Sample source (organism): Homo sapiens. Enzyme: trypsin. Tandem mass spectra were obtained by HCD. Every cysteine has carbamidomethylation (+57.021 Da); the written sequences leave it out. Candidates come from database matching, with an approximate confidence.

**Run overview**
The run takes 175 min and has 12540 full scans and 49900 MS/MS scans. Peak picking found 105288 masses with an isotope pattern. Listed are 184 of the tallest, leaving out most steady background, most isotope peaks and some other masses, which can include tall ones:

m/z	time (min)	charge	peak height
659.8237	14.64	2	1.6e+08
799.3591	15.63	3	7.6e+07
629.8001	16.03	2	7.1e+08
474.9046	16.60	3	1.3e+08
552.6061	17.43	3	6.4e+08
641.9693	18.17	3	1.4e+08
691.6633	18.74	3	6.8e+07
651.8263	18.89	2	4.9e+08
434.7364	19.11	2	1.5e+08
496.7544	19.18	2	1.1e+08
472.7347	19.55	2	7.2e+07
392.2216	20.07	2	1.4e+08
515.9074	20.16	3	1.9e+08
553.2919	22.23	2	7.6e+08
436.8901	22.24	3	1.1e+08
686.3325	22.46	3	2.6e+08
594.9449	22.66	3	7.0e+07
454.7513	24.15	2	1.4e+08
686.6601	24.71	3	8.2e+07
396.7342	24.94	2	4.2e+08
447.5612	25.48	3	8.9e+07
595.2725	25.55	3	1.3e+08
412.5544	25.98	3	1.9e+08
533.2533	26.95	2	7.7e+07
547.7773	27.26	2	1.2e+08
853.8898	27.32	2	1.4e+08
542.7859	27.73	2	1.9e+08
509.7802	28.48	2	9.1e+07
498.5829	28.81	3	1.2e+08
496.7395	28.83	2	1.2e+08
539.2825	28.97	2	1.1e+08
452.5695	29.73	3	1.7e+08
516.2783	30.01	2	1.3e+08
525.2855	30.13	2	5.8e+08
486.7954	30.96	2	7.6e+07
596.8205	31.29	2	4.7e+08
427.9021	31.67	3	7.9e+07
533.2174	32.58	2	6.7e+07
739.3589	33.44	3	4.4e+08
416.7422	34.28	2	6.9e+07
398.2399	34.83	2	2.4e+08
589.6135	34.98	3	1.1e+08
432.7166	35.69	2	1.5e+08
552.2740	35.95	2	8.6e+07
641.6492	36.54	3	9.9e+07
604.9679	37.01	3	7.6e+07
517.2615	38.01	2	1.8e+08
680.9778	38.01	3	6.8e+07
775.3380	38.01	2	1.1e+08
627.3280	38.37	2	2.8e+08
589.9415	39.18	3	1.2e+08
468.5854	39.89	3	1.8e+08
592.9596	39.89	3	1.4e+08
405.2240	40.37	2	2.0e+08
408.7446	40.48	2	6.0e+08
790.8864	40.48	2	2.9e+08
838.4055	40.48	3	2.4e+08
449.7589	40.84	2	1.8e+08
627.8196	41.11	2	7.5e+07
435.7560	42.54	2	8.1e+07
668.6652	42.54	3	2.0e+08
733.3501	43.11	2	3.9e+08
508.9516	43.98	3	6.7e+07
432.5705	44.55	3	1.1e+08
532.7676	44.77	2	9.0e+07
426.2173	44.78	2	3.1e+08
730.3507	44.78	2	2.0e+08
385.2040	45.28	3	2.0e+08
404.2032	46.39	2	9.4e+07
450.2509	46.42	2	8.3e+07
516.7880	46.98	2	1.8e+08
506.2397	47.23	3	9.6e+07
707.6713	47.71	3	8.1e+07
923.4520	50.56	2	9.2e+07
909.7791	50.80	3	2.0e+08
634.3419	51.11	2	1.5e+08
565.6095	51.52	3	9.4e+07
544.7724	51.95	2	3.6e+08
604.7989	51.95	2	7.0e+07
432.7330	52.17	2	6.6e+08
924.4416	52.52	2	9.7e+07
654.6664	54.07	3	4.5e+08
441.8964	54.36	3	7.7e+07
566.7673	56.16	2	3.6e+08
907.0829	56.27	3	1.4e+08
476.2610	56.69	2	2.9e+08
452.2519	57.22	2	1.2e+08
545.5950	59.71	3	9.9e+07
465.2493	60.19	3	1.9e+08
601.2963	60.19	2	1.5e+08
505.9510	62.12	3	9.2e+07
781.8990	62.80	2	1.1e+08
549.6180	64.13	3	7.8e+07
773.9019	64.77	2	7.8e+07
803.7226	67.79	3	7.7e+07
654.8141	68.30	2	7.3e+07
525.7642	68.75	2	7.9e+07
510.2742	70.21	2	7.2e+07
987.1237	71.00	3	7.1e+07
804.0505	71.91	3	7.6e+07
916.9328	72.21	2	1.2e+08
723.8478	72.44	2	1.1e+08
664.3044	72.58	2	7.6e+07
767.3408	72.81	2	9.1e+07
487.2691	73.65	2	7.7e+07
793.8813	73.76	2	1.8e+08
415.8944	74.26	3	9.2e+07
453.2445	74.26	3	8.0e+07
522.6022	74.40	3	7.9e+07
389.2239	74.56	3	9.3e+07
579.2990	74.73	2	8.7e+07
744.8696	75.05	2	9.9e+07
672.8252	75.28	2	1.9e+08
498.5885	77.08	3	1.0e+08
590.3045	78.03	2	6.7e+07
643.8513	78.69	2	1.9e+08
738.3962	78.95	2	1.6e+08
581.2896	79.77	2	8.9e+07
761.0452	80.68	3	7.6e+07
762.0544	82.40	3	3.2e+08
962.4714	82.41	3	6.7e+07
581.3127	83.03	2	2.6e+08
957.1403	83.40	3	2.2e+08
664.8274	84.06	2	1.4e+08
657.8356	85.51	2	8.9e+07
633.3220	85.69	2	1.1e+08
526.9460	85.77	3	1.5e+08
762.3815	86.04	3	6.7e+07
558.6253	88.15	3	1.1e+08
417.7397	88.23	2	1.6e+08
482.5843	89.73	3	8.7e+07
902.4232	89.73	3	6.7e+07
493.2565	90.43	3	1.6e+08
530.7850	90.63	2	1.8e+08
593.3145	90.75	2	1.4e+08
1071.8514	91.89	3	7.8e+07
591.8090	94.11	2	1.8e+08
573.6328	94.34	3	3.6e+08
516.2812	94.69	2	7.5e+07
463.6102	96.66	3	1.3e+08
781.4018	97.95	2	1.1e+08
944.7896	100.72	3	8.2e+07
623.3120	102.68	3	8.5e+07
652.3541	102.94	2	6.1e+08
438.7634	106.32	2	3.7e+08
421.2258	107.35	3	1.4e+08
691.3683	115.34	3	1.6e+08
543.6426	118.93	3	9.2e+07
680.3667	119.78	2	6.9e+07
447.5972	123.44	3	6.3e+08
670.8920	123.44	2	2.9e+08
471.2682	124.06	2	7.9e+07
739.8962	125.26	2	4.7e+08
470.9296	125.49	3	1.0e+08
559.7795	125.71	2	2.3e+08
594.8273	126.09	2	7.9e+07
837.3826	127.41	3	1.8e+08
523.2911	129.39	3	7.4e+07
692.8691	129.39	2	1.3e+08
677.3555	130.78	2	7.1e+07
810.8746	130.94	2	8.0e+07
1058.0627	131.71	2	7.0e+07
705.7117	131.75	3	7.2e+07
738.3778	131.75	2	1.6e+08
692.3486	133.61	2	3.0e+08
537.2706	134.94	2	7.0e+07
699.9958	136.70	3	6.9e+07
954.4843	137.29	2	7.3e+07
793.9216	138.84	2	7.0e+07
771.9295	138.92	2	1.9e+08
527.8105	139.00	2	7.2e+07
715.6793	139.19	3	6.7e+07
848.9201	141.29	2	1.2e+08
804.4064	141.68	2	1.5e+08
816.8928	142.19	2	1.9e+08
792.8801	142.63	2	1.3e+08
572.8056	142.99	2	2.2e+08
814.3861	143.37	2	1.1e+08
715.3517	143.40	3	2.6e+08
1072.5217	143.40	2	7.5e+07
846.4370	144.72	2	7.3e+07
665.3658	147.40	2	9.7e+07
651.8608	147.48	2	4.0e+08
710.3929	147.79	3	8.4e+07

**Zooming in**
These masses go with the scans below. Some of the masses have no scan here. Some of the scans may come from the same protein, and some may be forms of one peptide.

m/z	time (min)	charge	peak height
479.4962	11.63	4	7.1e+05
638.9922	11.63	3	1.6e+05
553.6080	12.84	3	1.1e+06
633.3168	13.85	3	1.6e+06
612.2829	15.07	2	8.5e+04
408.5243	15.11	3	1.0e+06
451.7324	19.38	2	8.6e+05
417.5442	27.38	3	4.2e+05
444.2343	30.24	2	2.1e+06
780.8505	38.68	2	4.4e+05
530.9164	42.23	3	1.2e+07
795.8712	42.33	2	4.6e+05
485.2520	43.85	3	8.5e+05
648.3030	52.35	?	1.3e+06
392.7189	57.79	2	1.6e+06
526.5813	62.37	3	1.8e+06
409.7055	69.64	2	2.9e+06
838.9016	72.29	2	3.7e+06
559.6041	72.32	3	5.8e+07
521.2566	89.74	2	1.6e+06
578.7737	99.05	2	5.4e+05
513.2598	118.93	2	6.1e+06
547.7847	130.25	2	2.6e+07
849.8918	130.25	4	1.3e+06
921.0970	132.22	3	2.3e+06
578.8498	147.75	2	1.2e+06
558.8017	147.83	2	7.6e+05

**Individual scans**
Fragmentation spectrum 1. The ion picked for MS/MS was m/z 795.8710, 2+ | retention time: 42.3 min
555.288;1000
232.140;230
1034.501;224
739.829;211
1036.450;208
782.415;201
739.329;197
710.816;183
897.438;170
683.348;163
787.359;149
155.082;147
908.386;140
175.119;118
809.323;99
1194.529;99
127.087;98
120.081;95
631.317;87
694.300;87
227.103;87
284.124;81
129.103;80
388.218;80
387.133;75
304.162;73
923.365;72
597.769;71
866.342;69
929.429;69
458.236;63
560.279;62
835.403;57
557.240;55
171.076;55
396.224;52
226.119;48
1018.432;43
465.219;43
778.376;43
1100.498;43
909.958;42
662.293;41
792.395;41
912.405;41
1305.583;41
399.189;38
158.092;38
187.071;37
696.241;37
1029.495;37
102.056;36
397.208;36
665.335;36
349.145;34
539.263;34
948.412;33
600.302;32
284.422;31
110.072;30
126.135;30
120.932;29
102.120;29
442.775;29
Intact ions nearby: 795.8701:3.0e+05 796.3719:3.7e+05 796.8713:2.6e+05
Hits:
- IGPECHDVQPPEGR (99%)
Protein: Pleckstrin homology domain-containing family B member 1 (PLEKHB1, Q9UF11)
Labelled peaks: 555.29 = y5; 232.14 = y2; 1034.50 = y9; 739.83 = y13++ isotope; 1036.45 = b9; 782.42 = y7; 739.33 = y13++; 710.82 = y12++; 897.44 = y8; 683.35 = y6; 787.36 = p-NH3++; 155.08 = int. GP; 908.39 = b8; 175.12 = y1; 809.32 = b7; 1194.53 = y10; 127.09 = int. GP-CO; 694.30 = b6; 227.10 = int. PE; 284.12 = int. GPE; 387.13 = int. PEC; 597.77 = y10++; 458.24 = y4; 557.24 = b5; 226.12 = int. QP; 1018.43 = b9-H2O; 662.29 = y11++; 158.09 = y1-NH3; 187.07 = int. EG; 102.06 = imm. E; 397.21 = b4; 665.34 = y6-H2O; 110.07 = imm. H

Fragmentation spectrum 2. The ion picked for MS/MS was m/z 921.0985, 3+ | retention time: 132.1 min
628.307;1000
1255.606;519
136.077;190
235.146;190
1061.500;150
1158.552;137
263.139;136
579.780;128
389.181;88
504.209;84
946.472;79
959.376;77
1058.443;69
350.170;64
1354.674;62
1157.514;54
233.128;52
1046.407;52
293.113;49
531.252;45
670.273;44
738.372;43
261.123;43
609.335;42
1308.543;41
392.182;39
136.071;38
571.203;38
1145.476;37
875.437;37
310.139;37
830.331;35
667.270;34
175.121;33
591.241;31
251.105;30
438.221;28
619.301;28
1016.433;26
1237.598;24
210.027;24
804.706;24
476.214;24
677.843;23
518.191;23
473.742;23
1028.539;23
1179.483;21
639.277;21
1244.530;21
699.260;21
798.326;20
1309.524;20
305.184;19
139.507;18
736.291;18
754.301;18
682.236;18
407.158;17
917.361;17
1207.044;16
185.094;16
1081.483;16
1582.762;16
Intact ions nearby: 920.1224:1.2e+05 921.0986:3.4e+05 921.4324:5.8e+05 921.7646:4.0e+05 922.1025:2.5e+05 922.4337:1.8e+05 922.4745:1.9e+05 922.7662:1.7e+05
Hits:
- VYSPYQDYYEVVPPN(+0.98)AHEATYVR (99%)
Protein: Pleckstrin homology domain-containing family B member 1 (PLEKHB1, Q9UF11)
Labelled peaks: 628.31 = y11++; 1255.61 = y11; 136.08 = imm. Y; 235.15 = a2; 1061.50 = y9; 1158.55 = y10; 263.14 = b2; 579.78 = y10++; 389.18 = int. PYQ; 504.21 = int. PYQD; 946.47 = y8; 350.17 = b3; 1354.67 = y12; 233.13 = int. PY-CO; 293.11 = int. YE; 531.25 = y9++; 738.37 = y6; 261.12 = int. PY; 609.34 = y5; 1308.54 = b10; 392.18 = int. YEV; 571.20 = int. DYYE; 875.44 = y7; 310.14 = int. PPN(+0.98); 830.33 = int. PYQDYY; 667.27 = int. PYQDY; 175.12 = y1; 251.11 = int. YS; 438.22 = y7++; 619.30 = y11-H2O++; 1016.43 = b8; 1237.60 = y11-H2O; 804.71 = y20+++; 476.21 = int. SPYQ; 677.84 = y12++; 473.74 = y8++; 407.16 = int. YQD

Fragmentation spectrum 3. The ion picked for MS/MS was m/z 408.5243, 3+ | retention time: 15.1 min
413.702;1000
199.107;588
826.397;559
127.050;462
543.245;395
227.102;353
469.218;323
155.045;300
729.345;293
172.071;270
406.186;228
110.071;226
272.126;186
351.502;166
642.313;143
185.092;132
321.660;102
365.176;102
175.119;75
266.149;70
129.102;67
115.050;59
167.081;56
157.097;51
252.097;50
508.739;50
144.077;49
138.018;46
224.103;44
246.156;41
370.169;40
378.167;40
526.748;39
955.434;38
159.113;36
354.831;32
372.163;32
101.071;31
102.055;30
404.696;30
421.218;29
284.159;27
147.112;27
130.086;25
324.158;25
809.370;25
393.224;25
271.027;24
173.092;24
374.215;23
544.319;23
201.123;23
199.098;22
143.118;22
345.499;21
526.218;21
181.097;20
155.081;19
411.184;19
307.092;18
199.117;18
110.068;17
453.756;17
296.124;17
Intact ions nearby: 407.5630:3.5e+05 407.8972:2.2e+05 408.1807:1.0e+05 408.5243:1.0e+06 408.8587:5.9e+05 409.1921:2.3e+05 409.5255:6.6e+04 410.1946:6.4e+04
Hits:
- GNPEPSVHCAR (99%)
Protein: Intercellular adhesion molecule 5 (ICAM5, Q9UMF0)
Labelled peaks: 413.70 = y7++; 199.11 = int. PE-CO; 826.40 = y7; 543.25 = y4; 227.10 = int. PE; 469.22 = y8-H2O++; 155.05 = b2-NH3; 729.35 = y6; 172.07 = b2; 406.19 = y3; 110.07 = imm. H; 272.13 = y4++; 351.50 = y9+++; 642.31 = y5; 185.09 = int. PS; 321.66 = y5++; 365.18 = y6++; 175.12 = y1; 266.15 = int. PSV-H2O; 167.08 = int. PS-H2O; 157.10 = int. PS-CO; 252.10 = b3-NH3; 144.08 = a2; 246.16 = y2; 526.75 = y9++; 955.43 = y8; 102.06 = imm. E; 404.70 = y7-H2O++; 421.22 = int. PSVH; 284.16 = int. PSV; 809.37 = y7-NH3; 526.22 = y4-NH3; 411.18 = int. PEPS

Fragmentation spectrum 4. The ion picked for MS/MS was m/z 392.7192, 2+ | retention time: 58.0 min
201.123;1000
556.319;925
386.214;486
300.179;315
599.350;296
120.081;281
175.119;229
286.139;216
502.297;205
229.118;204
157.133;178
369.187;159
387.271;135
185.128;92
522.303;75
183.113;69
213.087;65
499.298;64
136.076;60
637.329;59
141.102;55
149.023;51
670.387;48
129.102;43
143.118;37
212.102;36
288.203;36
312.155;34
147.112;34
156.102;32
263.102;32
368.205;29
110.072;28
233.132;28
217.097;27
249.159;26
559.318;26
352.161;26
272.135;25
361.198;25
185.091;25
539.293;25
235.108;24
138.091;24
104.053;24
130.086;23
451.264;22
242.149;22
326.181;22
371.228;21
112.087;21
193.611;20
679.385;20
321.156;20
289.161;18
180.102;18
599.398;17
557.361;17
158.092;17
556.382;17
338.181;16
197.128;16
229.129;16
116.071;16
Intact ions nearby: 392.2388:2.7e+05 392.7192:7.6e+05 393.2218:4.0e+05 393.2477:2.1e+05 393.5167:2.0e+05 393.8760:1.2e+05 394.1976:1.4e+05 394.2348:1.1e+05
Hits:
- DLGLPNR (99%)
Protein: Isocitrate dehydrogenase [NADP], mitochondrial (IDH2, P48735)
Labelled peaks: 201.12 = a2; 556.32 = y5; 386.21 = y3; 175.12 = y1; 286.14 = b3; 229.12 = b2; 369.19 = y3-NH3; 499.30 = y4; 212.10 = int. PN; 368.21 = y3-H2O; 272.14 = y2-NH3; 539.29 = y5-NH3; 112.09 = imm. R-NH3; 289.16 = y2; 158.09 = y1-NH3

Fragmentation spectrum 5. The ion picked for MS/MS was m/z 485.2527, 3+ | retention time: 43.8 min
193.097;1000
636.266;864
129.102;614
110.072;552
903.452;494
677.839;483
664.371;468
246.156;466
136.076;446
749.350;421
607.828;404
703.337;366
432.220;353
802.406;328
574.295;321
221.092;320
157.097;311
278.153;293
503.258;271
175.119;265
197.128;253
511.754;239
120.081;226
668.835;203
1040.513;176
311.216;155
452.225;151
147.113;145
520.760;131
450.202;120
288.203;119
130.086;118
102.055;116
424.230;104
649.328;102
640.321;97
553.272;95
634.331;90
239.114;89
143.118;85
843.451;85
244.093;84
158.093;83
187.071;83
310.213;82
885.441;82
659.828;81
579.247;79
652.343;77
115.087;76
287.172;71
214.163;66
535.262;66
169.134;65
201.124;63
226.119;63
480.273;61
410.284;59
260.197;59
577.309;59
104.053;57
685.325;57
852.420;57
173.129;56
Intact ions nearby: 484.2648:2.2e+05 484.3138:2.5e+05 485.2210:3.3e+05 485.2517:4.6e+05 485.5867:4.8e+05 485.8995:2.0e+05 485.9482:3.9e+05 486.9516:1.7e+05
Hits:
- VGSGLHTVEAAGEAR (99%)
Protein: EMILIN-1 (EMILIN1, Q9Y6C2)
Labelled peaks: 129.10 = a2; 110.07 = imm. H; 903.45 = y9; 677.84 = y14++; 246.16 = y2; 703.34 = y7; 432.22 = y4; 802.41 = y8; 574.30 = y6; 157.10 = b2; 503.26 = y5; 175.12 = y1; 511.75 = y10-H2O++; 668.84 = y14-H2O++; 1040.51 = y10; 452.23 = y14+++; 520.76 = y10++; 102.06 = imm. E; 649.33 = y13++; 640.32 = b14++; 634.33 = b7-H2O; 239.11 = int. HT; 158.09 = y1-NH3; 187.07 = int. GE; 885.44 = y9-H2O; 652.34 = b7; 201.12 = int. TV; 226.12 = b3-H2O; 685.33 = y7-H2O; 173.13 = int. TV-CO

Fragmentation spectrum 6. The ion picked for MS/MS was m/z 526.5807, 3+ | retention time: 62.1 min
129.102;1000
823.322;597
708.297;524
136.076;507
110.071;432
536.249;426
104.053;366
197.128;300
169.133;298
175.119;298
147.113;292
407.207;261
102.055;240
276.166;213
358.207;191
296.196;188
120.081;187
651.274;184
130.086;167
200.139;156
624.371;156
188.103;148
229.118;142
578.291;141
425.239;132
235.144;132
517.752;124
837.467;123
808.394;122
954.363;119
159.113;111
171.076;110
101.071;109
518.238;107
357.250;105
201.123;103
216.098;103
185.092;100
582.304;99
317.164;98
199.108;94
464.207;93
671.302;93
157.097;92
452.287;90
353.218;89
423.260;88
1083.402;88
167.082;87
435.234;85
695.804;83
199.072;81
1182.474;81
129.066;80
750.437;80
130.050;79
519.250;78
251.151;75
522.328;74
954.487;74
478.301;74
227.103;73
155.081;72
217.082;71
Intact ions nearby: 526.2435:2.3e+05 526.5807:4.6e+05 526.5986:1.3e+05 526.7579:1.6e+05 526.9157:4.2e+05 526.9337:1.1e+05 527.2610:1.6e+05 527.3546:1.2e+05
Hits:
- AKPVVEMDGDEMTR (98%)
Protein: Isocitrate dehydrogenase [NADP], mitochondrial (IDH2, P48735)
Labelled peaks: 823.32 = y7; 708.30 = y6; 536.25 = y4; 104.05 = imm. M; 175.12 = y1; 407.21 = y3; 102.06 = imm. E; 276.17 = y2; 296.20 = int. PVV; 651.27 = y5; 200.14 = b2; 624.37 = b6; 425.24 = int. PVVE; 954.36 = y8; 518.24 = y4-H2O; 671.30 = int. PVVEMD; 1083.40 = y9; 1182.47 = y10; 478.30 = b5-NH3

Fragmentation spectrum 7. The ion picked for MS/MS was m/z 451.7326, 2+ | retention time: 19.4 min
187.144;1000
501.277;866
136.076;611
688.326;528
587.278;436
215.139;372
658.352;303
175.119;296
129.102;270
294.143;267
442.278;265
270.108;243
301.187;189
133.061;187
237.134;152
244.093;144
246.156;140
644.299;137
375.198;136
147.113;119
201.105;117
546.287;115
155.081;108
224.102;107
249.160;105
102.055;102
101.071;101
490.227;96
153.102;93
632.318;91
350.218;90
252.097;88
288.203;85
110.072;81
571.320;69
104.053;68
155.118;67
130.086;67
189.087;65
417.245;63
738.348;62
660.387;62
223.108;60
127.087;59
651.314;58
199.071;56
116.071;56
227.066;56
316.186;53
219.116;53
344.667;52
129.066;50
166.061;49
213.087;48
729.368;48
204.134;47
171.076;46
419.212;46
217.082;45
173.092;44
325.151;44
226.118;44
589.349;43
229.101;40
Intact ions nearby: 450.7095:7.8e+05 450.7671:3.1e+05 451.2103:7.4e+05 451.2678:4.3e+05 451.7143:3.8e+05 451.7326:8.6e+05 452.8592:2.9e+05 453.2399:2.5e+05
Hits:
- TITPDEAR (99%)
Protein: Isocitrate dehydrogenase [NADP], mitochondrial (IDH2, P48735)
Labelled peaks: 187.14 = a2; 688.33 = y6; 587.28 = y5; 215.14 = b2; 175.12 = y1; 294.14 = y5++; 246.16 = y2; 375.20 = y3; 102.06 = imm. E; 490.23 = y4; 316.19 = b3; 344.67 = y6++

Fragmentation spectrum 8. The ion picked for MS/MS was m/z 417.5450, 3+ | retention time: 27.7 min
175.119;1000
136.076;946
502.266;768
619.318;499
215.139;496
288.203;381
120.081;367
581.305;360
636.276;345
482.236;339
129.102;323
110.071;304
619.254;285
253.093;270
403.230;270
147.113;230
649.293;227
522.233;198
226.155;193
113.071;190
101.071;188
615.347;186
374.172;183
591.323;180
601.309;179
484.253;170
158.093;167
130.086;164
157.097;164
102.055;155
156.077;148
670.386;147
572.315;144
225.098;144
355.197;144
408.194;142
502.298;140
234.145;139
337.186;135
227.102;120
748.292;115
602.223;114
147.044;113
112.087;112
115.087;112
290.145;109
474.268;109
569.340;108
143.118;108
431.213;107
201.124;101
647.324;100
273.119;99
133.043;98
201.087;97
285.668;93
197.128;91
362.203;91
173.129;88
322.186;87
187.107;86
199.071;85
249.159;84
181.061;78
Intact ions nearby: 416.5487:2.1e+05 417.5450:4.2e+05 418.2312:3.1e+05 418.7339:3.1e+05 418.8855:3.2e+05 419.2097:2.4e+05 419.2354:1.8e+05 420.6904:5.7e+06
Hits:
- KPEFINCQSK (99%)
Protein: Syntaxin-binding protein 6 (STXBP6, Q8NFX7)
Labelled peaks: 502.27 = b4; 120.08 = imm. F; 636.28 = y5; 129.10 = y1-H2O; 619.25 = y5-NH3; 147.11 = y1; 522.23 = y4; 226.16 = b2; 101.07 = imm. Q; 615.35 = b5; 374.17 = int. PEF; 484.25 = b4-H2O; 130.09 = y1-NH3; 102.06 = imm. E; 355.20 = b3; 234.15 = y2; 337.19 = b3-H2O; 474.27 = a4; 133.04 = imm. C(cam); 362.20 = y3

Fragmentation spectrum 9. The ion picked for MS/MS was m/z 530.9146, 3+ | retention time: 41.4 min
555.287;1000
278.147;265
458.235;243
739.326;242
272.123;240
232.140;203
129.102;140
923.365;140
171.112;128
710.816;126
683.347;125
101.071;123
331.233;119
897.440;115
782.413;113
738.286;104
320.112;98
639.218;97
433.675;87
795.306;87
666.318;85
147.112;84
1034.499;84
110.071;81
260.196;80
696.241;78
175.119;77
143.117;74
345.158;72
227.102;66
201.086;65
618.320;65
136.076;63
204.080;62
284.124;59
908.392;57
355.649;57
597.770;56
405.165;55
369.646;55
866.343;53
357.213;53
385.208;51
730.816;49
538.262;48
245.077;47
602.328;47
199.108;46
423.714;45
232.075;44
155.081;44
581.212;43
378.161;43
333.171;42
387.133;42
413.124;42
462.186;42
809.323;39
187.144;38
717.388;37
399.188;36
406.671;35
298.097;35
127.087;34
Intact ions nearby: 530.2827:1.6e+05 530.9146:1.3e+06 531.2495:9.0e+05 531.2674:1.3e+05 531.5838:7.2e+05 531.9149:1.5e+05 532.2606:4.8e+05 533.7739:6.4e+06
The same neutral mass as scan 1, at another charge. The peaks in common include that scan's y5, y6, y7, y8, y9, y10++, y12++ and y13++.
Hits:
- IGPECHDVQPPEGR (99%)
Protein: Pleckstrin homology domain-containing family B member 1 (PLEKHB1, Q9UF11)
Labelled peaks: 555.29 = y5; 278.15 = y5++; 458.24 = y4; 739.33 = y13++; 232.14 = y2; 171.11 = b2; 710.82 = y12++; 683.35 = y6; 101.07 = imm. Q; 897.44 = y8; 782.41 = y7; 738.29 = int. PECHDV; 639.22 = int. PECHD; 666.32 = y6-NH3; 1034.50 = y9; 110.07 = imm. H; 175.12 = y1; 143.12 = a2; 227.10 = int. PE; 284.12 = int. GPE; 908.39 = b8; 597.77 = y10++; 405.17 = b7++; 730.82 = y13-NH3++; 538.26 = y5-NH3; 199.11 = int. PE-CO; 155.08 = int. GP; 333.17 = y6-H2O++; 387.13 = int. PEC; 413.12 = int. CHD; 809.32 = b7; 298.10 = int. CH; 127.09 = int. GP-CO

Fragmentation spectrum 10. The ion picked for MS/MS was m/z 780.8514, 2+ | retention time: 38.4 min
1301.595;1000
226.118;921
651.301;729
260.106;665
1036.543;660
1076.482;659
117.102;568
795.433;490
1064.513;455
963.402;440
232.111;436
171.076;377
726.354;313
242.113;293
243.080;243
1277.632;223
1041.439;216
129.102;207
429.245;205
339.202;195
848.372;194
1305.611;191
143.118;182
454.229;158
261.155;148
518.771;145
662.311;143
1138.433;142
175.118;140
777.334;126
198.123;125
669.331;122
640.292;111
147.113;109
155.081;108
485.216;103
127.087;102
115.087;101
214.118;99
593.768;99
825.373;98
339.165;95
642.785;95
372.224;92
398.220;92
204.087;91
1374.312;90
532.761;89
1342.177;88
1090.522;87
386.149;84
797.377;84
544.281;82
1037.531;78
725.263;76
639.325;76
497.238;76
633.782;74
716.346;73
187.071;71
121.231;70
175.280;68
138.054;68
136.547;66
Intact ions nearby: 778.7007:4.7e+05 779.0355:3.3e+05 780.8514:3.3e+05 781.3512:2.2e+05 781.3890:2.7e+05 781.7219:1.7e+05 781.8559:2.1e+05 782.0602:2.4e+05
Hits:
- VCPQIDADNATDNK (99%)
Protein: Kinesin-like protein KIF21A (KIF21A, Q7Z4S6)
Labelled peaks: 1301.60 = y12; 651.30 = y12++; 260.11 = b2; 1076.48 = y10; 963.40 = y9; 232.11 = a2; 129.10 = y1-H2O; 339.20 = int. PQI; 848.37 = y8; 454.23 = int. PQID; 261.16 = y2; 662.31 = y6; 777.33 = y7; 640.29 = int. PQIDAD; 147.11 = y1; 485.22 = b4; 593.77 = y11-H2O++; 642.79 = y12-NH3++; 386.15 = int. CPQ

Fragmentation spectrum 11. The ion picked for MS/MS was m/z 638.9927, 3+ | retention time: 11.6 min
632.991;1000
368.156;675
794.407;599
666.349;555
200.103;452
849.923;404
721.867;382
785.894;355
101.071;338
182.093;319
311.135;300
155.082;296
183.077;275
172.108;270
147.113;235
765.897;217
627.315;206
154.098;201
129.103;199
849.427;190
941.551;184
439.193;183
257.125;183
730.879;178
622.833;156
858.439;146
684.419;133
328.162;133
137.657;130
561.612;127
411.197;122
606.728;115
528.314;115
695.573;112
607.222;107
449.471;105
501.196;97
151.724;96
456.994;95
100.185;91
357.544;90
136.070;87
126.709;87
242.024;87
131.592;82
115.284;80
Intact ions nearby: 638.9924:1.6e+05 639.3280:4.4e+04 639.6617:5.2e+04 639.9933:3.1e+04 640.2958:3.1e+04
Hits:
- QAQGAQSTSDEKRPVGQK (99%)
Protein: Phosphatidylinositol 4-phosphate 5-kinase type-1 gamma (PIP5K1C, O60331)
Labelled peaks: 632.99 = p-H2O+++; 368.16 = b4-NH3; 794.41 = y15++; 666.35 = y12++; 200.10 = b2; 849.92 = y16-NH3++; 721.87 = y13-NH3++; 785.89 = y15-NH3++; 101.07 = a1; 182.09 = b2-H2O; 311.14 = b3-NH3; 183.08 = b2-NH3; 172.11 = a2; 147.11 = y1; 765.90 = y14++; 129.10 = y1-H2O; 849.43 = y16-H2O++; 941.55 = y8; 439.19 = b5-NH3; 257.13 = int. AQG; 622.83 = y11++; 858.44 = y16++; 684.42 = y6; 328.16 = b3; 528.31 = y5

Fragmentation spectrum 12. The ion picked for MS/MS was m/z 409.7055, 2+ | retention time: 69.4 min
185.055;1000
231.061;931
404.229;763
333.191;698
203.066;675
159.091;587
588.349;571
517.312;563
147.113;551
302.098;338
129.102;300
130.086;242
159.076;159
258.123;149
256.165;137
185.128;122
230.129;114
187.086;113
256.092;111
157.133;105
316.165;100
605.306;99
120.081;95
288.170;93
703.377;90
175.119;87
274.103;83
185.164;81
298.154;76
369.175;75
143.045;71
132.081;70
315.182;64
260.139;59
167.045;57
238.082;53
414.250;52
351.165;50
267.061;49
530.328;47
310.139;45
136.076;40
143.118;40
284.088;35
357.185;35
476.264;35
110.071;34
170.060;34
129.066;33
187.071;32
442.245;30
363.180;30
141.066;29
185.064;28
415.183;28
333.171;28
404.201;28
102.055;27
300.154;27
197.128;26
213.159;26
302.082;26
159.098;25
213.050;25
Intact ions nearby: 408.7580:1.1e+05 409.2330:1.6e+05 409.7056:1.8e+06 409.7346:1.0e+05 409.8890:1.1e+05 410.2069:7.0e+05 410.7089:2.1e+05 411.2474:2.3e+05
Hits:
- DDALAWK (99%)
Protein: Pleckstrin homology domain-containing family B member 1 (PLEKHB1, Q9UF11)
Labelled peaks: 231.06 = b2; 404.23 = y3; 333.19 = y2; 203.07 = a2; 159.09 = imm. W; 588.35 = y5; 517.31 = y4; 147.11 = y1; 302.10 = b3; 129.10 = y1-H2O; 130.09 = y1-NH3; 159.08 = int. DA-CO; 258.12 = int. AW; 256.17 = int. ALA; 185.13 = int. AL; 230.13 = int. AW-CO; 157.13 = int. AL-CO; 316.17 = y2-NH3; 703.38 = y6; 274.10 = a3; 315.18 = y2-H2O; 284.09 = b3-H2O; 187.07 = int. DA; 442.25 = int. ALAW; 415.18 = b4; 300.15 = int. DAL; 213.05 = b2-H2O

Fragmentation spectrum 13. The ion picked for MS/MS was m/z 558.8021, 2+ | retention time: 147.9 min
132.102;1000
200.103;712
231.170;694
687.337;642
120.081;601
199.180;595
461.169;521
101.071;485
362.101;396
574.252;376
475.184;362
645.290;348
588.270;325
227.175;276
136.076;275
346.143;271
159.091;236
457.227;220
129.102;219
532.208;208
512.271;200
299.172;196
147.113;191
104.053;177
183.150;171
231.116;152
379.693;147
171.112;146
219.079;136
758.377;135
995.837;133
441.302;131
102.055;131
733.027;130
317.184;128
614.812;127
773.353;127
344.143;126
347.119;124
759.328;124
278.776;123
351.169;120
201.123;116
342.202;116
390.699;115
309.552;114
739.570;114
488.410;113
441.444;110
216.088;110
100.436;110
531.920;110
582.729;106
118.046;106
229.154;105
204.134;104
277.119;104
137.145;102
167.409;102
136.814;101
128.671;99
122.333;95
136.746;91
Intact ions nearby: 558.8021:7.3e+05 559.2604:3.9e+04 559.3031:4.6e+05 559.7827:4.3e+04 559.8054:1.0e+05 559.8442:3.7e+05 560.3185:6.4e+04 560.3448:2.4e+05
Hits:
- LIDDMVAQVL (99%)
Protein: Isocitrate dehydrogenase [NADP], mitochondrial (IDH2, P48735)
Labelled peaks: 132.10 = y1; 231.17 = y2; 687.34 = b6; 199.18 = a2; 461.17 = int. DDMV; 101.07 = imm. Q; 362.10 = int. DDM; 475.18 = int. IDDM; 588.27 = b5; 227.18 = b2; 346.14 = int. DMV; 457.23 = b4; 299.17 = int. VAQ; 104.05 = imm. M; 758.38 = b7; 344.14 = int. IDD; 342.20 = b3

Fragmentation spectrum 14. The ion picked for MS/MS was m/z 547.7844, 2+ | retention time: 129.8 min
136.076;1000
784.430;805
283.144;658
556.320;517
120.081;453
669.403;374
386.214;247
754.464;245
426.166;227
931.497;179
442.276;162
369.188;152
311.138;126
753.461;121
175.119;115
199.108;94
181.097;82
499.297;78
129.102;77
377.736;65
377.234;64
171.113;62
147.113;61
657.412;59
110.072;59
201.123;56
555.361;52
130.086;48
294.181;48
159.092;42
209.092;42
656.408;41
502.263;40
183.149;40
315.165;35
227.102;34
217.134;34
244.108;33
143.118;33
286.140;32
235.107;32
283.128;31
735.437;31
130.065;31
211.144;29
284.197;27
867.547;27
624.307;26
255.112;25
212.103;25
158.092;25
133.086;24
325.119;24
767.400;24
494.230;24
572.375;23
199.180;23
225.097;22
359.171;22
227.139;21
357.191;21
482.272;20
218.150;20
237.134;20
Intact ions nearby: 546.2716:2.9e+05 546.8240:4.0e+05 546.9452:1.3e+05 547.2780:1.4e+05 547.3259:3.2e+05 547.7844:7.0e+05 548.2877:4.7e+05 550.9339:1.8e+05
Against scan 4, this peptide measures about 310.13 Da heavier. Shared peaks include that scan's y1, y3, y4 and y5.
Hits:
- YFDLGLPNR (99%)
Protein: Isocitrate dehydrogenase [NADP], mitochondrial (IDH2, P48735)
Labelled peaks: 136.08 = imm. Y; 784.43 = y7; 283.14 = a2; 556.32 = y5; 120.08 = imm. F; 669.40 = y6; 386.21 = y3; 426.17 = b3; 931.50 = y8; 369.19 = y3-NH3; 311.14 = b2; 175.12 = y1; 499.30 = y4; 171.11 = int. LG; 183.15 = int. LP-CO; 143.12 = int. LG-CO; 286.14 = int. DLG; 211.14 = int. LP; 284.20 = int. LGL; 212.10 = int. PN; 158.09 = y1-NH3; 767.40 = y7-NH3; 482.27 = y4-NH3
Probable second peptide in the scan: EPLPTLPLGR (2+), giving 227.10 = b2; 442.28 = y4; 555.36 = y5; 656.41 = y6; 753.46 = y7

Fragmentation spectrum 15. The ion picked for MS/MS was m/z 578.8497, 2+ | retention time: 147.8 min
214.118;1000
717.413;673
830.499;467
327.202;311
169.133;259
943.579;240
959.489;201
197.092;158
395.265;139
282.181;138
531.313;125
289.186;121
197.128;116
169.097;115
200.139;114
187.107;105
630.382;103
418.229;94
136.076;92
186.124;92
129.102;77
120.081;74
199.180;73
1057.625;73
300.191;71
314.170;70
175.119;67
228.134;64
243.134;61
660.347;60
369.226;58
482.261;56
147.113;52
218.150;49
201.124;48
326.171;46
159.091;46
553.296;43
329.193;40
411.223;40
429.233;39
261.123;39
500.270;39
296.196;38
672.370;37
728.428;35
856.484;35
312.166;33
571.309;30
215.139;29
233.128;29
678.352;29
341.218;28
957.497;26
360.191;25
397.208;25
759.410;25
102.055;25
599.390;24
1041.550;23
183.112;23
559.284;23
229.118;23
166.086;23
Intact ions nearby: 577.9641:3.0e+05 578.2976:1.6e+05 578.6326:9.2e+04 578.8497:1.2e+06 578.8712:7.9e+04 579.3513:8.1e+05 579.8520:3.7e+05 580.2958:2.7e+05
Hits:
- VNLLSVLEAAK (99%)
Protein: Peroxiredoxin-like 2A (PRXL2A, Q9BRX8)
Labelled peaks: 214.12 = b2; 717.41 = y7; 830.50 = y8; 327.20 = b3; 943.58 = y9; 197.09 = b2-NH3; 282.18 = int. LSV-H2O; 531.31 = y5; 289.19 = y3; 169.10 = int. SV-H2O; 200.14 = y2-H2O; 187.11 = int. SV; 630.38 = y6; 418.23 = y4; 186.12 = a2; 129.10 = y1-H2O; 1057.63 = y10; 300.19 = int. LSV; 314.17 = int. LEA; 228.13 = int. NL; 243.13 = int. LE; 147.11 = y1; 218.15 = y2; 201.12 = y2-NH3; 429.23 = int. SVLE; 215.14 = int. LE-CO; 341.22 = int. NLL; 102.06 = imm. E

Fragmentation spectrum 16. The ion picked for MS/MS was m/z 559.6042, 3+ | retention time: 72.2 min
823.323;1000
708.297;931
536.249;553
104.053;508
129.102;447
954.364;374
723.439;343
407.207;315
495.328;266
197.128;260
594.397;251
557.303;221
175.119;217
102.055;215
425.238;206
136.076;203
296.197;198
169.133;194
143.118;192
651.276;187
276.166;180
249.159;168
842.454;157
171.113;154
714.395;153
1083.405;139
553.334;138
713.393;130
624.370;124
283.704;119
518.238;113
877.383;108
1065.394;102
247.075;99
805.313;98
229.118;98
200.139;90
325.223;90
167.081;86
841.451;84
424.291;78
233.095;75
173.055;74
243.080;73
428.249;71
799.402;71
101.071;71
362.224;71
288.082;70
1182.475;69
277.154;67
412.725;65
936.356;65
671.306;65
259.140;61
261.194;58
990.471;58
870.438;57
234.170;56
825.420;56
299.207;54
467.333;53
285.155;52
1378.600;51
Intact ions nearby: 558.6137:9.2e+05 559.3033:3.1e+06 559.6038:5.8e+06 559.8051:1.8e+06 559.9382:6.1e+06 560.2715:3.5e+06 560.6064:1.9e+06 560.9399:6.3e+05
Compared with scan 6, the neutral mass is about 99.07 Da heavier. Shared peaks include scan 6's y3, y4, y5, y6, y7, y8, y9 and y10. Shifted by that mass: that scan's b2 to 299.21 (b3 here), b6 to 723.44 (b7 here).
Hits:
- VAKPVVEMDGDEMTR (99%)
Protein: Isocitrate dehydrogenase [NADP], mitochondrial (IDH2, P48735)
Labelled peaks: 823.32 = y7; 708.30 = y6; 536.25 = y4; 104.05 = imm. M; 954.36 = y8; 723.44 = b7; 407.21 = y3; 495.33 = b5; 197.13 = int. PV; 594.40 = b6; 175.12 = y1; 102.06 = imm. E; 425.24 = int. PVVE; 296.20 = int. PVV; 169.13 = int. PV-CO; 143.12 = a2; 651.28 = y5; 276.17 = y2; 171.11 = b2; 1083.41 = y9; 518.24 = y4-H2O; 1065.39 = y9-H2O; 247.08 = int. MD; 805.31 = y7-H2O; 229.12 = int. VE; 200.14 = int. AK; 325.22 = int. KPV; 424.29 = int. KPVV; 233.10 = int. MT; 173.06 = int. DG; 362.22 = b7++; 288.08 = int. DGD; 1182.48 = y10; 936.36 = y8-H2O; 671.31 = int. PVVEMD; 259.14 = y2-NH3; 299.21 = b3; 467.33 = a5; 1378.60 = y12

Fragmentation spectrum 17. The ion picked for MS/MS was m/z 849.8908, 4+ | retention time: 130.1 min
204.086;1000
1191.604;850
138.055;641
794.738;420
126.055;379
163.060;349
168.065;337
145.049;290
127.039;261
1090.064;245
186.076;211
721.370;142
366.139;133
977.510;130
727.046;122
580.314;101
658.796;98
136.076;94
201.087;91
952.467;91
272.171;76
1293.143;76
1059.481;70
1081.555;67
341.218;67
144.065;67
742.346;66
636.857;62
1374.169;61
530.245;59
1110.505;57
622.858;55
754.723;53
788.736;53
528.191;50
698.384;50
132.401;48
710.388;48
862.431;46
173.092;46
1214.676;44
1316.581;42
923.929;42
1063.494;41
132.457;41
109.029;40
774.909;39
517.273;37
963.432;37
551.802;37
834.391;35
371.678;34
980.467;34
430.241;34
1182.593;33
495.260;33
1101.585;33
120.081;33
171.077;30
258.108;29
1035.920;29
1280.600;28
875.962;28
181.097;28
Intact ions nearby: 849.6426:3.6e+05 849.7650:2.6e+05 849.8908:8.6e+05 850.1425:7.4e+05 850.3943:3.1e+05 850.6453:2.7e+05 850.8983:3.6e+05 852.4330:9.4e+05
Hits:
- AELDLRPHGLGLFEN(+1216.42)SSAPR isolated at M+1 (90%)
Protein: Intercellular adhesion molecule 5 (ICAM5, Q9UMF0)
Labelled peaks: 204.09 = HexNAc oxonium; 1191.60 = Y1++; 138.06 = HexNAc fragment oxonium; 794.74 = Y1+++; 168.07 = HexNAc-2H2O oxonium; 1090.06 = Y0++; 186.08 = HexNAc-H2O oxonium; 366.14 = HexHexNAc oxonium; 727.05 = Y0+++; 580.31 = b11++; 201.09 = b2; 272.17 = y2; 1293.14 = Y2++; 341.22 = int. GLGL; 144.07 = HexNAc fragment oxonium; 742.35 = y7-H2O; 636.86 = b12++; 1374.17 = Y3++; 528.19 = Hex2HexNAc oxonium; 698.38 = b6; 710.39 = b13++; 862.43 = Y2+++; 173.09 = a2; 774.91 = b14++; 517.27 = y5; 551.80 = b10++; 371.68 = y7-H2O++; 430.24 = y4; 495.26 = b9++; 120.08 = imm. F; 875.96 = y16++

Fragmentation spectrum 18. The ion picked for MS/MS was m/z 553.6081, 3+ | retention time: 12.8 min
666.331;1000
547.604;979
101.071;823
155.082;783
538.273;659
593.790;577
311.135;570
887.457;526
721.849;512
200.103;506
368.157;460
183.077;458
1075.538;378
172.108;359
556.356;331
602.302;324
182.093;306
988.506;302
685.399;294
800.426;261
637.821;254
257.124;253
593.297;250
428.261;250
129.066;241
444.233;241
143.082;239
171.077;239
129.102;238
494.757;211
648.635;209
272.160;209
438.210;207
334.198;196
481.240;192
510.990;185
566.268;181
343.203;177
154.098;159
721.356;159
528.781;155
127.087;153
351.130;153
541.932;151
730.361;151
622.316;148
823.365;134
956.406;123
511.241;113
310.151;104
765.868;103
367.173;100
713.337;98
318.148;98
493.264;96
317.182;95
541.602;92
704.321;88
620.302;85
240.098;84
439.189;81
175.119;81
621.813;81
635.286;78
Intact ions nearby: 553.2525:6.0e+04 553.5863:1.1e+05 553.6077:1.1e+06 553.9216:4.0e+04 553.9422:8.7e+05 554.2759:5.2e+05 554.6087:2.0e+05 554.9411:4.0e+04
Relative to scan 11, the neutral mass is about 256.15 Da lighter. Shared peaks include scan 11's b2. Shifted by that mass, divided by the ion's charge: scan 11's y5 to 272.16 (y3 here), y6 to 428.26 (y4 here), y8 to 685.40 (y6 here), y11++ to 494.76 (y9++ here), y12++ to 538.27 (y10++ here).
Hits:
- QAQGAQSTSDEKRPVG (99%)
Protein: Phosphatidylinositol 4-phosphate 5-kinase type-1 gamma (PIP5K1C, O60331)
Labelled peaks: 666.33 = y13++; 547.60 = p-H2O+++; 101.07 = a1; 538.27 = y10++; 593.79 = y11-NH3++; 311.14 = b3-NH3; 887.46 = y8; 721.85 = y14-NH3++; 200.10 = b2; 368.16 = b4-NH3; 183.08 = b2-NH3; 1075.54 = y10; 172.11 = a2; 556.36 = y5; 602.30 = y11++; 182.09 = b2-H2O; 988.51 = y9; 685.40 = y6; 800.43 = y7; 637.82 = y12++; 257.12 = int. AQG; 593.30 = y11-H2O++; 428.26 = y4; 129.07 = int. GA; 444.23 = y8++; 494.76 = y9++; 272.16 = y3; 438.21 = b5-H2O; 334.20 = y6-H2O++; 566.27 = b6-H2O; 343.20 = y6++; 721.36 = y14-H2O++; 730.36 = y14++; 956.41 = b10-H2O; 310.15 = b3-H2O; 367.17 = b4-H2O; 439.19 = b5-NH3

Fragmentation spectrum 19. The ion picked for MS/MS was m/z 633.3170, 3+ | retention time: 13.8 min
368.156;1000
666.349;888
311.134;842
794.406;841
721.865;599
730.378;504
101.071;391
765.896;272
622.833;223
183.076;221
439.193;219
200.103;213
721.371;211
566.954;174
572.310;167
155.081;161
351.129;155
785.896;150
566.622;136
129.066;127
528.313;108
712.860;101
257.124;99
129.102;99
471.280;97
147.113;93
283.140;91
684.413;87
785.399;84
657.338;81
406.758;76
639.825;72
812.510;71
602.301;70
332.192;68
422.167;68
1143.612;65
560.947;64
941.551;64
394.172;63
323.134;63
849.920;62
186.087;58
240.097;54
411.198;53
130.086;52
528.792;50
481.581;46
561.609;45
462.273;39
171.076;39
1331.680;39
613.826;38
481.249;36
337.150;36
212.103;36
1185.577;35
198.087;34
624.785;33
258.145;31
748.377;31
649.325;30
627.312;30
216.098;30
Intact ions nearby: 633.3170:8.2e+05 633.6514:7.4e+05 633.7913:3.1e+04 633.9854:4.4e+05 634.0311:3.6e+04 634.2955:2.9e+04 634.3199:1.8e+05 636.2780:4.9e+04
Relative to scan 11, the neutral mass is about 17.03 Da lighter. Shared peaks include that scan's y1, y5, y6, y8, y11++, y12++, y14++ and y15++. Shifted by that mass: that scan's b2 to 183.08, b3 to 311.13.
Hits:
- (-17.03)-QAQGAQSTSDEKRPVGQK (99%)
Protein: Phosphatidylinositol 4-phosphate 5-kinase type-1 gamma (PIP5K1C, O60331)
Labelled peaks: 368.16 = b4; 666.35 = y12++; 311.13 = b3; 794.41 = y15++; 721.87 = y13-NH3++; 730.38 = y13++; 101.07 = imm. Q; 765.90 = y14++; 622.83 = y11++; 183.08 = b2; 439.19 = b5; 200.10 = int. AQ; 721.37 = y13-H2O++; 572.31 = y10++; 155.08 = a2; 351.13 = b4-NH3; 785.90 = y15-NH3++; 129.07 = int. GA; 528.31 = y5; 257.12 = int. AQG; 129.10 = y1-H2O; 471.28 = y8++; 147.11 = y1; 283.14 = a3; 684.41 = y6; 785.40 = y15-H2O++; 657.34 = y12-H2O++; 406.76 = y7++; 812.51 = y7; 332.19 = y3; 422.17 = b5-NH3; 1143.61 = y10; 941.55 = y8; 849.92 = y16-NH3++; 186.09 = int. QG; 411.20 = a5; 130.09 = y1-NH3; 528.79 = y9++; 462.27 = y8-H2O++; 1331.68 = y12; 613.83 = y11-H2O++; 198.09 = int. QS-H2O; 258.15 = y2-NH3; 627.31 = p-H2O+++; 216.10 = int. QS

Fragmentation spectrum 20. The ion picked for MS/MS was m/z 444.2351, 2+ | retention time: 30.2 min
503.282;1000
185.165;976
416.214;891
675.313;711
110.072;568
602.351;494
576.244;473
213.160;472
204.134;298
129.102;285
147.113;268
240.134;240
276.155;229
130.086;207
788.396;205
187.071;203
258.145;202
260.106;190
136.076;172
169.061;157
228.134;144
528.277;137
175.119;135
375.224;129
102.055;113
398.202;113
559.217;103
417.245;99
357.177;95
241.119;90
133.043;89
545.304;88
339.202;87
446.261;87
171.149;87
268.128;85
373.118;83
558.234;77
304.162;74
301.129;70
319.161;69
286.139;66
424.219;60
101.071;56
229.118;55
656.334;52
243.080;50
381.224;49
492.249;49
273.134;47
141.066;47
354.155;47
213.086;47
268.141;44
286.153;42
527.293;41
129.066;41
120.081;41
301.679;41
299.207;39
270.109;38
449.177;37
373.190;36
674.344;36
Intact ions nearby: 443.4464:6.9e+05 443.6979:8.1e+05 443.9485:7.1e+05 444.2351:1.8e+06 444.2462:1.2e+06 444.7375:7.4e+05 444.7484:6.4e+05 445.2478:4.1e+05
Hits:
- VLVCPDGK (99%)
Protein: Isocitrate dehydrogenase [NADP], mitochondrial (IDH2, P48735) (or a close relative)
Labelled peaks: 185.17 = a2; 416.21 = y4; 675.31 = y6; 576.24 = y5; 213.16 = b2; 204.13 = y2; 129.10 = y1-H2O; 147.11 = y1; 130.09 = y1-NH3; 788.40 = y7; 260.11 = int. VC; 398.20 = y4-H2O; 559.22 = y5-NH3; 133.04 = imm. C(cam); 373.12 = int. CPD; 558.23 = y5-H2O; 319.16 = y3; 213.09 = int. PD; 270.11 = int. PDG; 373.19 = int. LVC

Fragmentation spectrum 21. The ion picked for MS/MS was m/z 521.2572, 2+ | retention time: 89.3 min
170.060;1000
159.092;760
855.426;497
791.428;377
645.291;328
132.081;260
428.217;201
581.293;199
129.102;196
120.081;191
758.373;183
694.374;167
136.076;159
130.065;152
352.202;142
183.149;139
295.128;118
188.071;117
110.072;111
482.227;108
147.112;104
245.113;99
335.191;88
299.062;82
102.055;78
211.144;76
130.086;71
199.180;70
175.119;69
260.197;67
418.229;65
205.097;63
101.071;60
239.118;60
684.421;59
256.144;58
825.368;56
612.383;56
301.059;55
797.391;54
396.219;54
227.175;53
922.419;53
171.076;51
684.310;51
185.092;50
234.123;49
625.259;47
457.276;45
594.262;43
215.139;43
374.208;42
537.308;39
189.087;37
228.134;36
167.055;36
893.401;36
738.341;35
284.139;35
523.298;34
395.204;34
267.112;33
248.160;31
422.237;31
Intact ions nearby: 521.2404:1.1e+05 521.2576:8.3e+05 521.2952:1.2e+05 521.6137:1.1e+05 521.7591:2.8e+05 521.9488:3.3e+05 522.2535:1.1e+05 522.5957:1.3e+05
Hits:
- WPLYM(+15.99)STK (99%)
Protein: Isocitrate dehydrogenase [NADP], mitochondrial (IDH2, P48735)
Labelled peaks: 159.09 = imm. W; 855.43 = y7; 791.43 = y7-CH4SO; 645.29 = y5; 428.22 = y7++; 581.29 = y5-CH4SO; 129.10 = y1-H2O; 758.37 = y6; 694.37 = y6-CH4SO; 136.08 = imm. Y; 482.23 = y4; 147.11 = y1; 335.19 = y3; 130.09 = y1-NH3; 418.23 = y4-CH4SO; 256.14 = a2; 396.22 = y7-CH4SO++; 374.21 = int. PLY; 284.14 = b2; 248.16 = y2

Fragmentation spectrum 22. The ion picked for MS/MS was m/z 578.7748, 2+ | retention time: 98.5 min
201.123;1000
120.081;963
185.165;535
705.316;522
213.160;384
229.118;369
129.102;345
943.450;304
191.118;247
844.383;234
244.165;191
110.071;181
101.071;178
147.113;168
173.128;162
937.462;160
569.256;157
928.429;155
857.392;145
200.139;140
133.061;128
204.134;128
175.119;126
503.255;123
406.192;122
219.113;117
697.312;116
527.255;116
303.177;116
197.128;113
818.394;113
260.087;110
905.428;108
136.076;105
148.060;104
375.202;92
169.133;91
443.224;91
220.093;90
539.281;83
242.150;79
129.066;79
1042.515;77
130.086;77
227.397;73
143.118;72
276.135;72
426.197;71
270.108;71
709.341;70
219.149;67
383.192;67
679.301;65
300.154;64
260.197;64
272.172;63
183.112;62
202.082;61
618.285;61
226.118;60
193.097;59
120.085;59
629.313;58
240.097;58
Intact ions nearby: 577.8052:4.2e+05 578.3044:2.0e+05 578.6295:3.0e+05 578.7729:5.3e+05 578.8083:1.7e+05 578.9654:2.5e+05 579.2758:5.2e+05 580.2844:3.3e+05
Hits:
- DLAGCIHGLSN (98%)
Protein: Isocitrate dehydrogenase [NADP], mitochondrial (IDH2, P48735)
Labelled peaks: 201.12 = a2; 229.12 = b2; 110.07 = imm. H; 937.46 = b9; 928.43 = y9; 857.39 = y8; 133.06 = y1; 527.26 = y5; 220.09 = y2; 242.15 = int. LAG; 300.15 = b3; 202.08 = y2-H2O

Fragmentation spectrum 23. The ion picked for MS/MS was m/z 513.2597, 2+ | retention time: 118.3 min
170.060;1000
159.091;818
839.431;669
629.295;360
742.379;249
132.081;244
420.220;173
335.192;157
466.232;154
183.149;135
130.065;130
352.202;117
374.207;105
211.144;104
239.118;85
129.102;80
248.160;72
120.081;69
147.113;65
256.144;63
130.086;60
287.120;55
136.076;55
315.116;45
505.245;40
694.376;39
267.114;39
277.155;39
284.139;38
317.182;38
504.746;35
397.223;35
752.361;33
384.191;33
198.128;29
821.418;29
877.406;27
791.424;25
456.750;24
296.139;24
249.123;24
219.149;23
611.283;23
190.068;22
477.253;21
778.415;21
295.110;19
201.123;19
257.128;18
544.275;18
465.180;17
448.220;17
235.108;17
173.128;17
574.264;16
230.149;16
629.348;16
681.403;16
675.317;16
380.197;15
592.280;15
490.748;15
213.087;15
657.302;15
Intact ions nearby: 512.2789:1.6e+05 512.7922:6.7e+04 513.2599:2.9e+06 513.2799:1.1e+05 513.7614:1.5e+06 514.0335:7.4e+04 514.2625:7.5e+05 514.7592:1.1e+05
Relative to scan 21, this peptide measures about 16.00 Da lighter. Shared peaks include scan 21's b2, y1, y2 and y3. Moved by the same mass, divided by the ion's charge: that scan's y4 to 466.23, y5 to 629.30, y6 to 742.38, y7 to 839.43, y7++ to 420.22.
Hits:
- WPLYMSTK (99%)
Protein: Isocitrate dehydrogenase [NADP], mitochondrial (IDH2, P48735)
Labelled peaks: 159.09 = imm. W; 839.43 = y7; 629.30 = y5; 742.38 = y6; 420.22 = y7++; 335.19 = y3; 466.23 = y4; 183.15 = int. PL-CO; 374.21 = int. PLY; 211.14 = int. PL; 129.10 = y1-H2O; 248.16 = y2; 147.11 = y1; 256.14 = a2; 130.09 = y1-NH3; 136.08 = imm. Y; 505.25 = int. PLYM; 267.11 = int. YM-CO; 277.16 = int. LY; 284.14 = b2; 317.18 = y3-H2O; 504.75 = p-NH3++; 397.22 = b3; 821.42 = y7-H2O; 611.28 = y5-H2O; 295.11 = int. YM; 448.22 = y4-H2O; 230.15 = y2-H2O; 592.28 = int. PLYMS

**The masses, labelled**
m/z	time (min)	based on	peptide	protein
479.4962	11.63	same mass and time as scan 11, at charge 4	QAQGAQSTSDEKRPVGQK	PIP5K1C
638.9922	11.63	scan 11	QAQGAQSTSDEKRPVGQK	PIP5K1C
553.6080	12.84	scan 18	QAQGAQSTSDEKRPVG	PIP5K1C
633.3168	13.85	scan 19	(-17.03)-QAQGAQSTSDEKRPVGQK	PIP5K1C
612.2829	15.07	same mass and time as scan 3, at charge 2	GNPEPSVHCAR	ICAM5
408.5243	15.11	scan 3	GNPEPSVHCAR	ICAM5
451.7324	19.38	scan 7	TITPDEAR	IDH2
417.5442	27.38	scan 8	KPEFINCQSK	STXBP6
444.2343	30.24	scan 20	VLVCPDGK	IDH2 (or a close relative)
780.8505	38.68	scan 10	VCPQIDADNATDNK	KIF21A
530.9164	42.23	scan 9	IGPECHDVQPPEGR	PLEKHB1
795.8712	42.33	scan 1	IGPECHDVQPPEGR	PLEKHB1
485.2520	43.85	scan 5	VGSGLHTVEAAGEAR	EMILIN1
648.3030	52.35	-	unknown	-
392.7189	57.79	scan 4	DLGLPNR	IDH2
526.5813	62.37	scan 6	AKPVVEMDGDEMTR	IDH2
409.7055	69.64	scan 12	DDALAWK	PLEKHB1
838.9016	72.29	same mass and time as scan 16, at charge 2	VAKPVVEMDGDEMTR	IDH2
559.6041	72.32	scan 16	VAKPVVEMDGDEMTR	IDH2
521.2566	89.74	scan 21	WPLYM(+15.99)STK	IDH2
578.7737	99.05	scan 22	DLAGCIHGLSN	IDH2
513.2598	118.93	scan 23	WPLYMSTK	IDH2
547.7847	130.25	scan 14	YFDLGLPNR	IDH2
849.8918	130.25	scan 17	AELDLRPHGLGLFEN(+1216.42)SSAPR isolated at M+1	ICAM5
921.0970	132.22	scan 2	VYSPYQDYYEVVPPN(+0.98)AHEATYVR	PLEKHB1
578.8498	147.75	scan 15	VNLLSVLEAAK	PRXL2A
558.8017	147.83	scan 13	LIDDMVAQVL	IDH2

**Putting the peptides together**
- Scans 1, 2, 9 and 12: 3 peptides of Pleckstrin homology domain-containing family B member 1 (PLEKHB1, Q9UF11). These scans cover residues 77-90, 114-120 and 168-190 of its 243 residues.
- Scans 3 and 17: 2 peptides of Intercellular adhesion molecule 5 (ICAM5, Q9UMF0). These scans cover residues 200-219 and 435-445 of its 924 residues.
- Scans 4, 6, 7, 13, 14, 16, 20, 21, 22 and 23: 9 peptides of Isocitrate dehydrogenase [NADP], mitochondrial (IDH2, P48735). These scans cover residues 46-60, 81-89, 115-122, 244-251, 289-298, 333-340 and 414-424 of its 452 residues. 1 of the peptides could also come from a close relative.
- Scans 11, 18 and 19: 2 peptides of Phosphatidylinositol 4-phosphate 5-kinase type-1 gamma (PIP5K1C, O60331). These scans cover residues 334-351 of its 668 residues.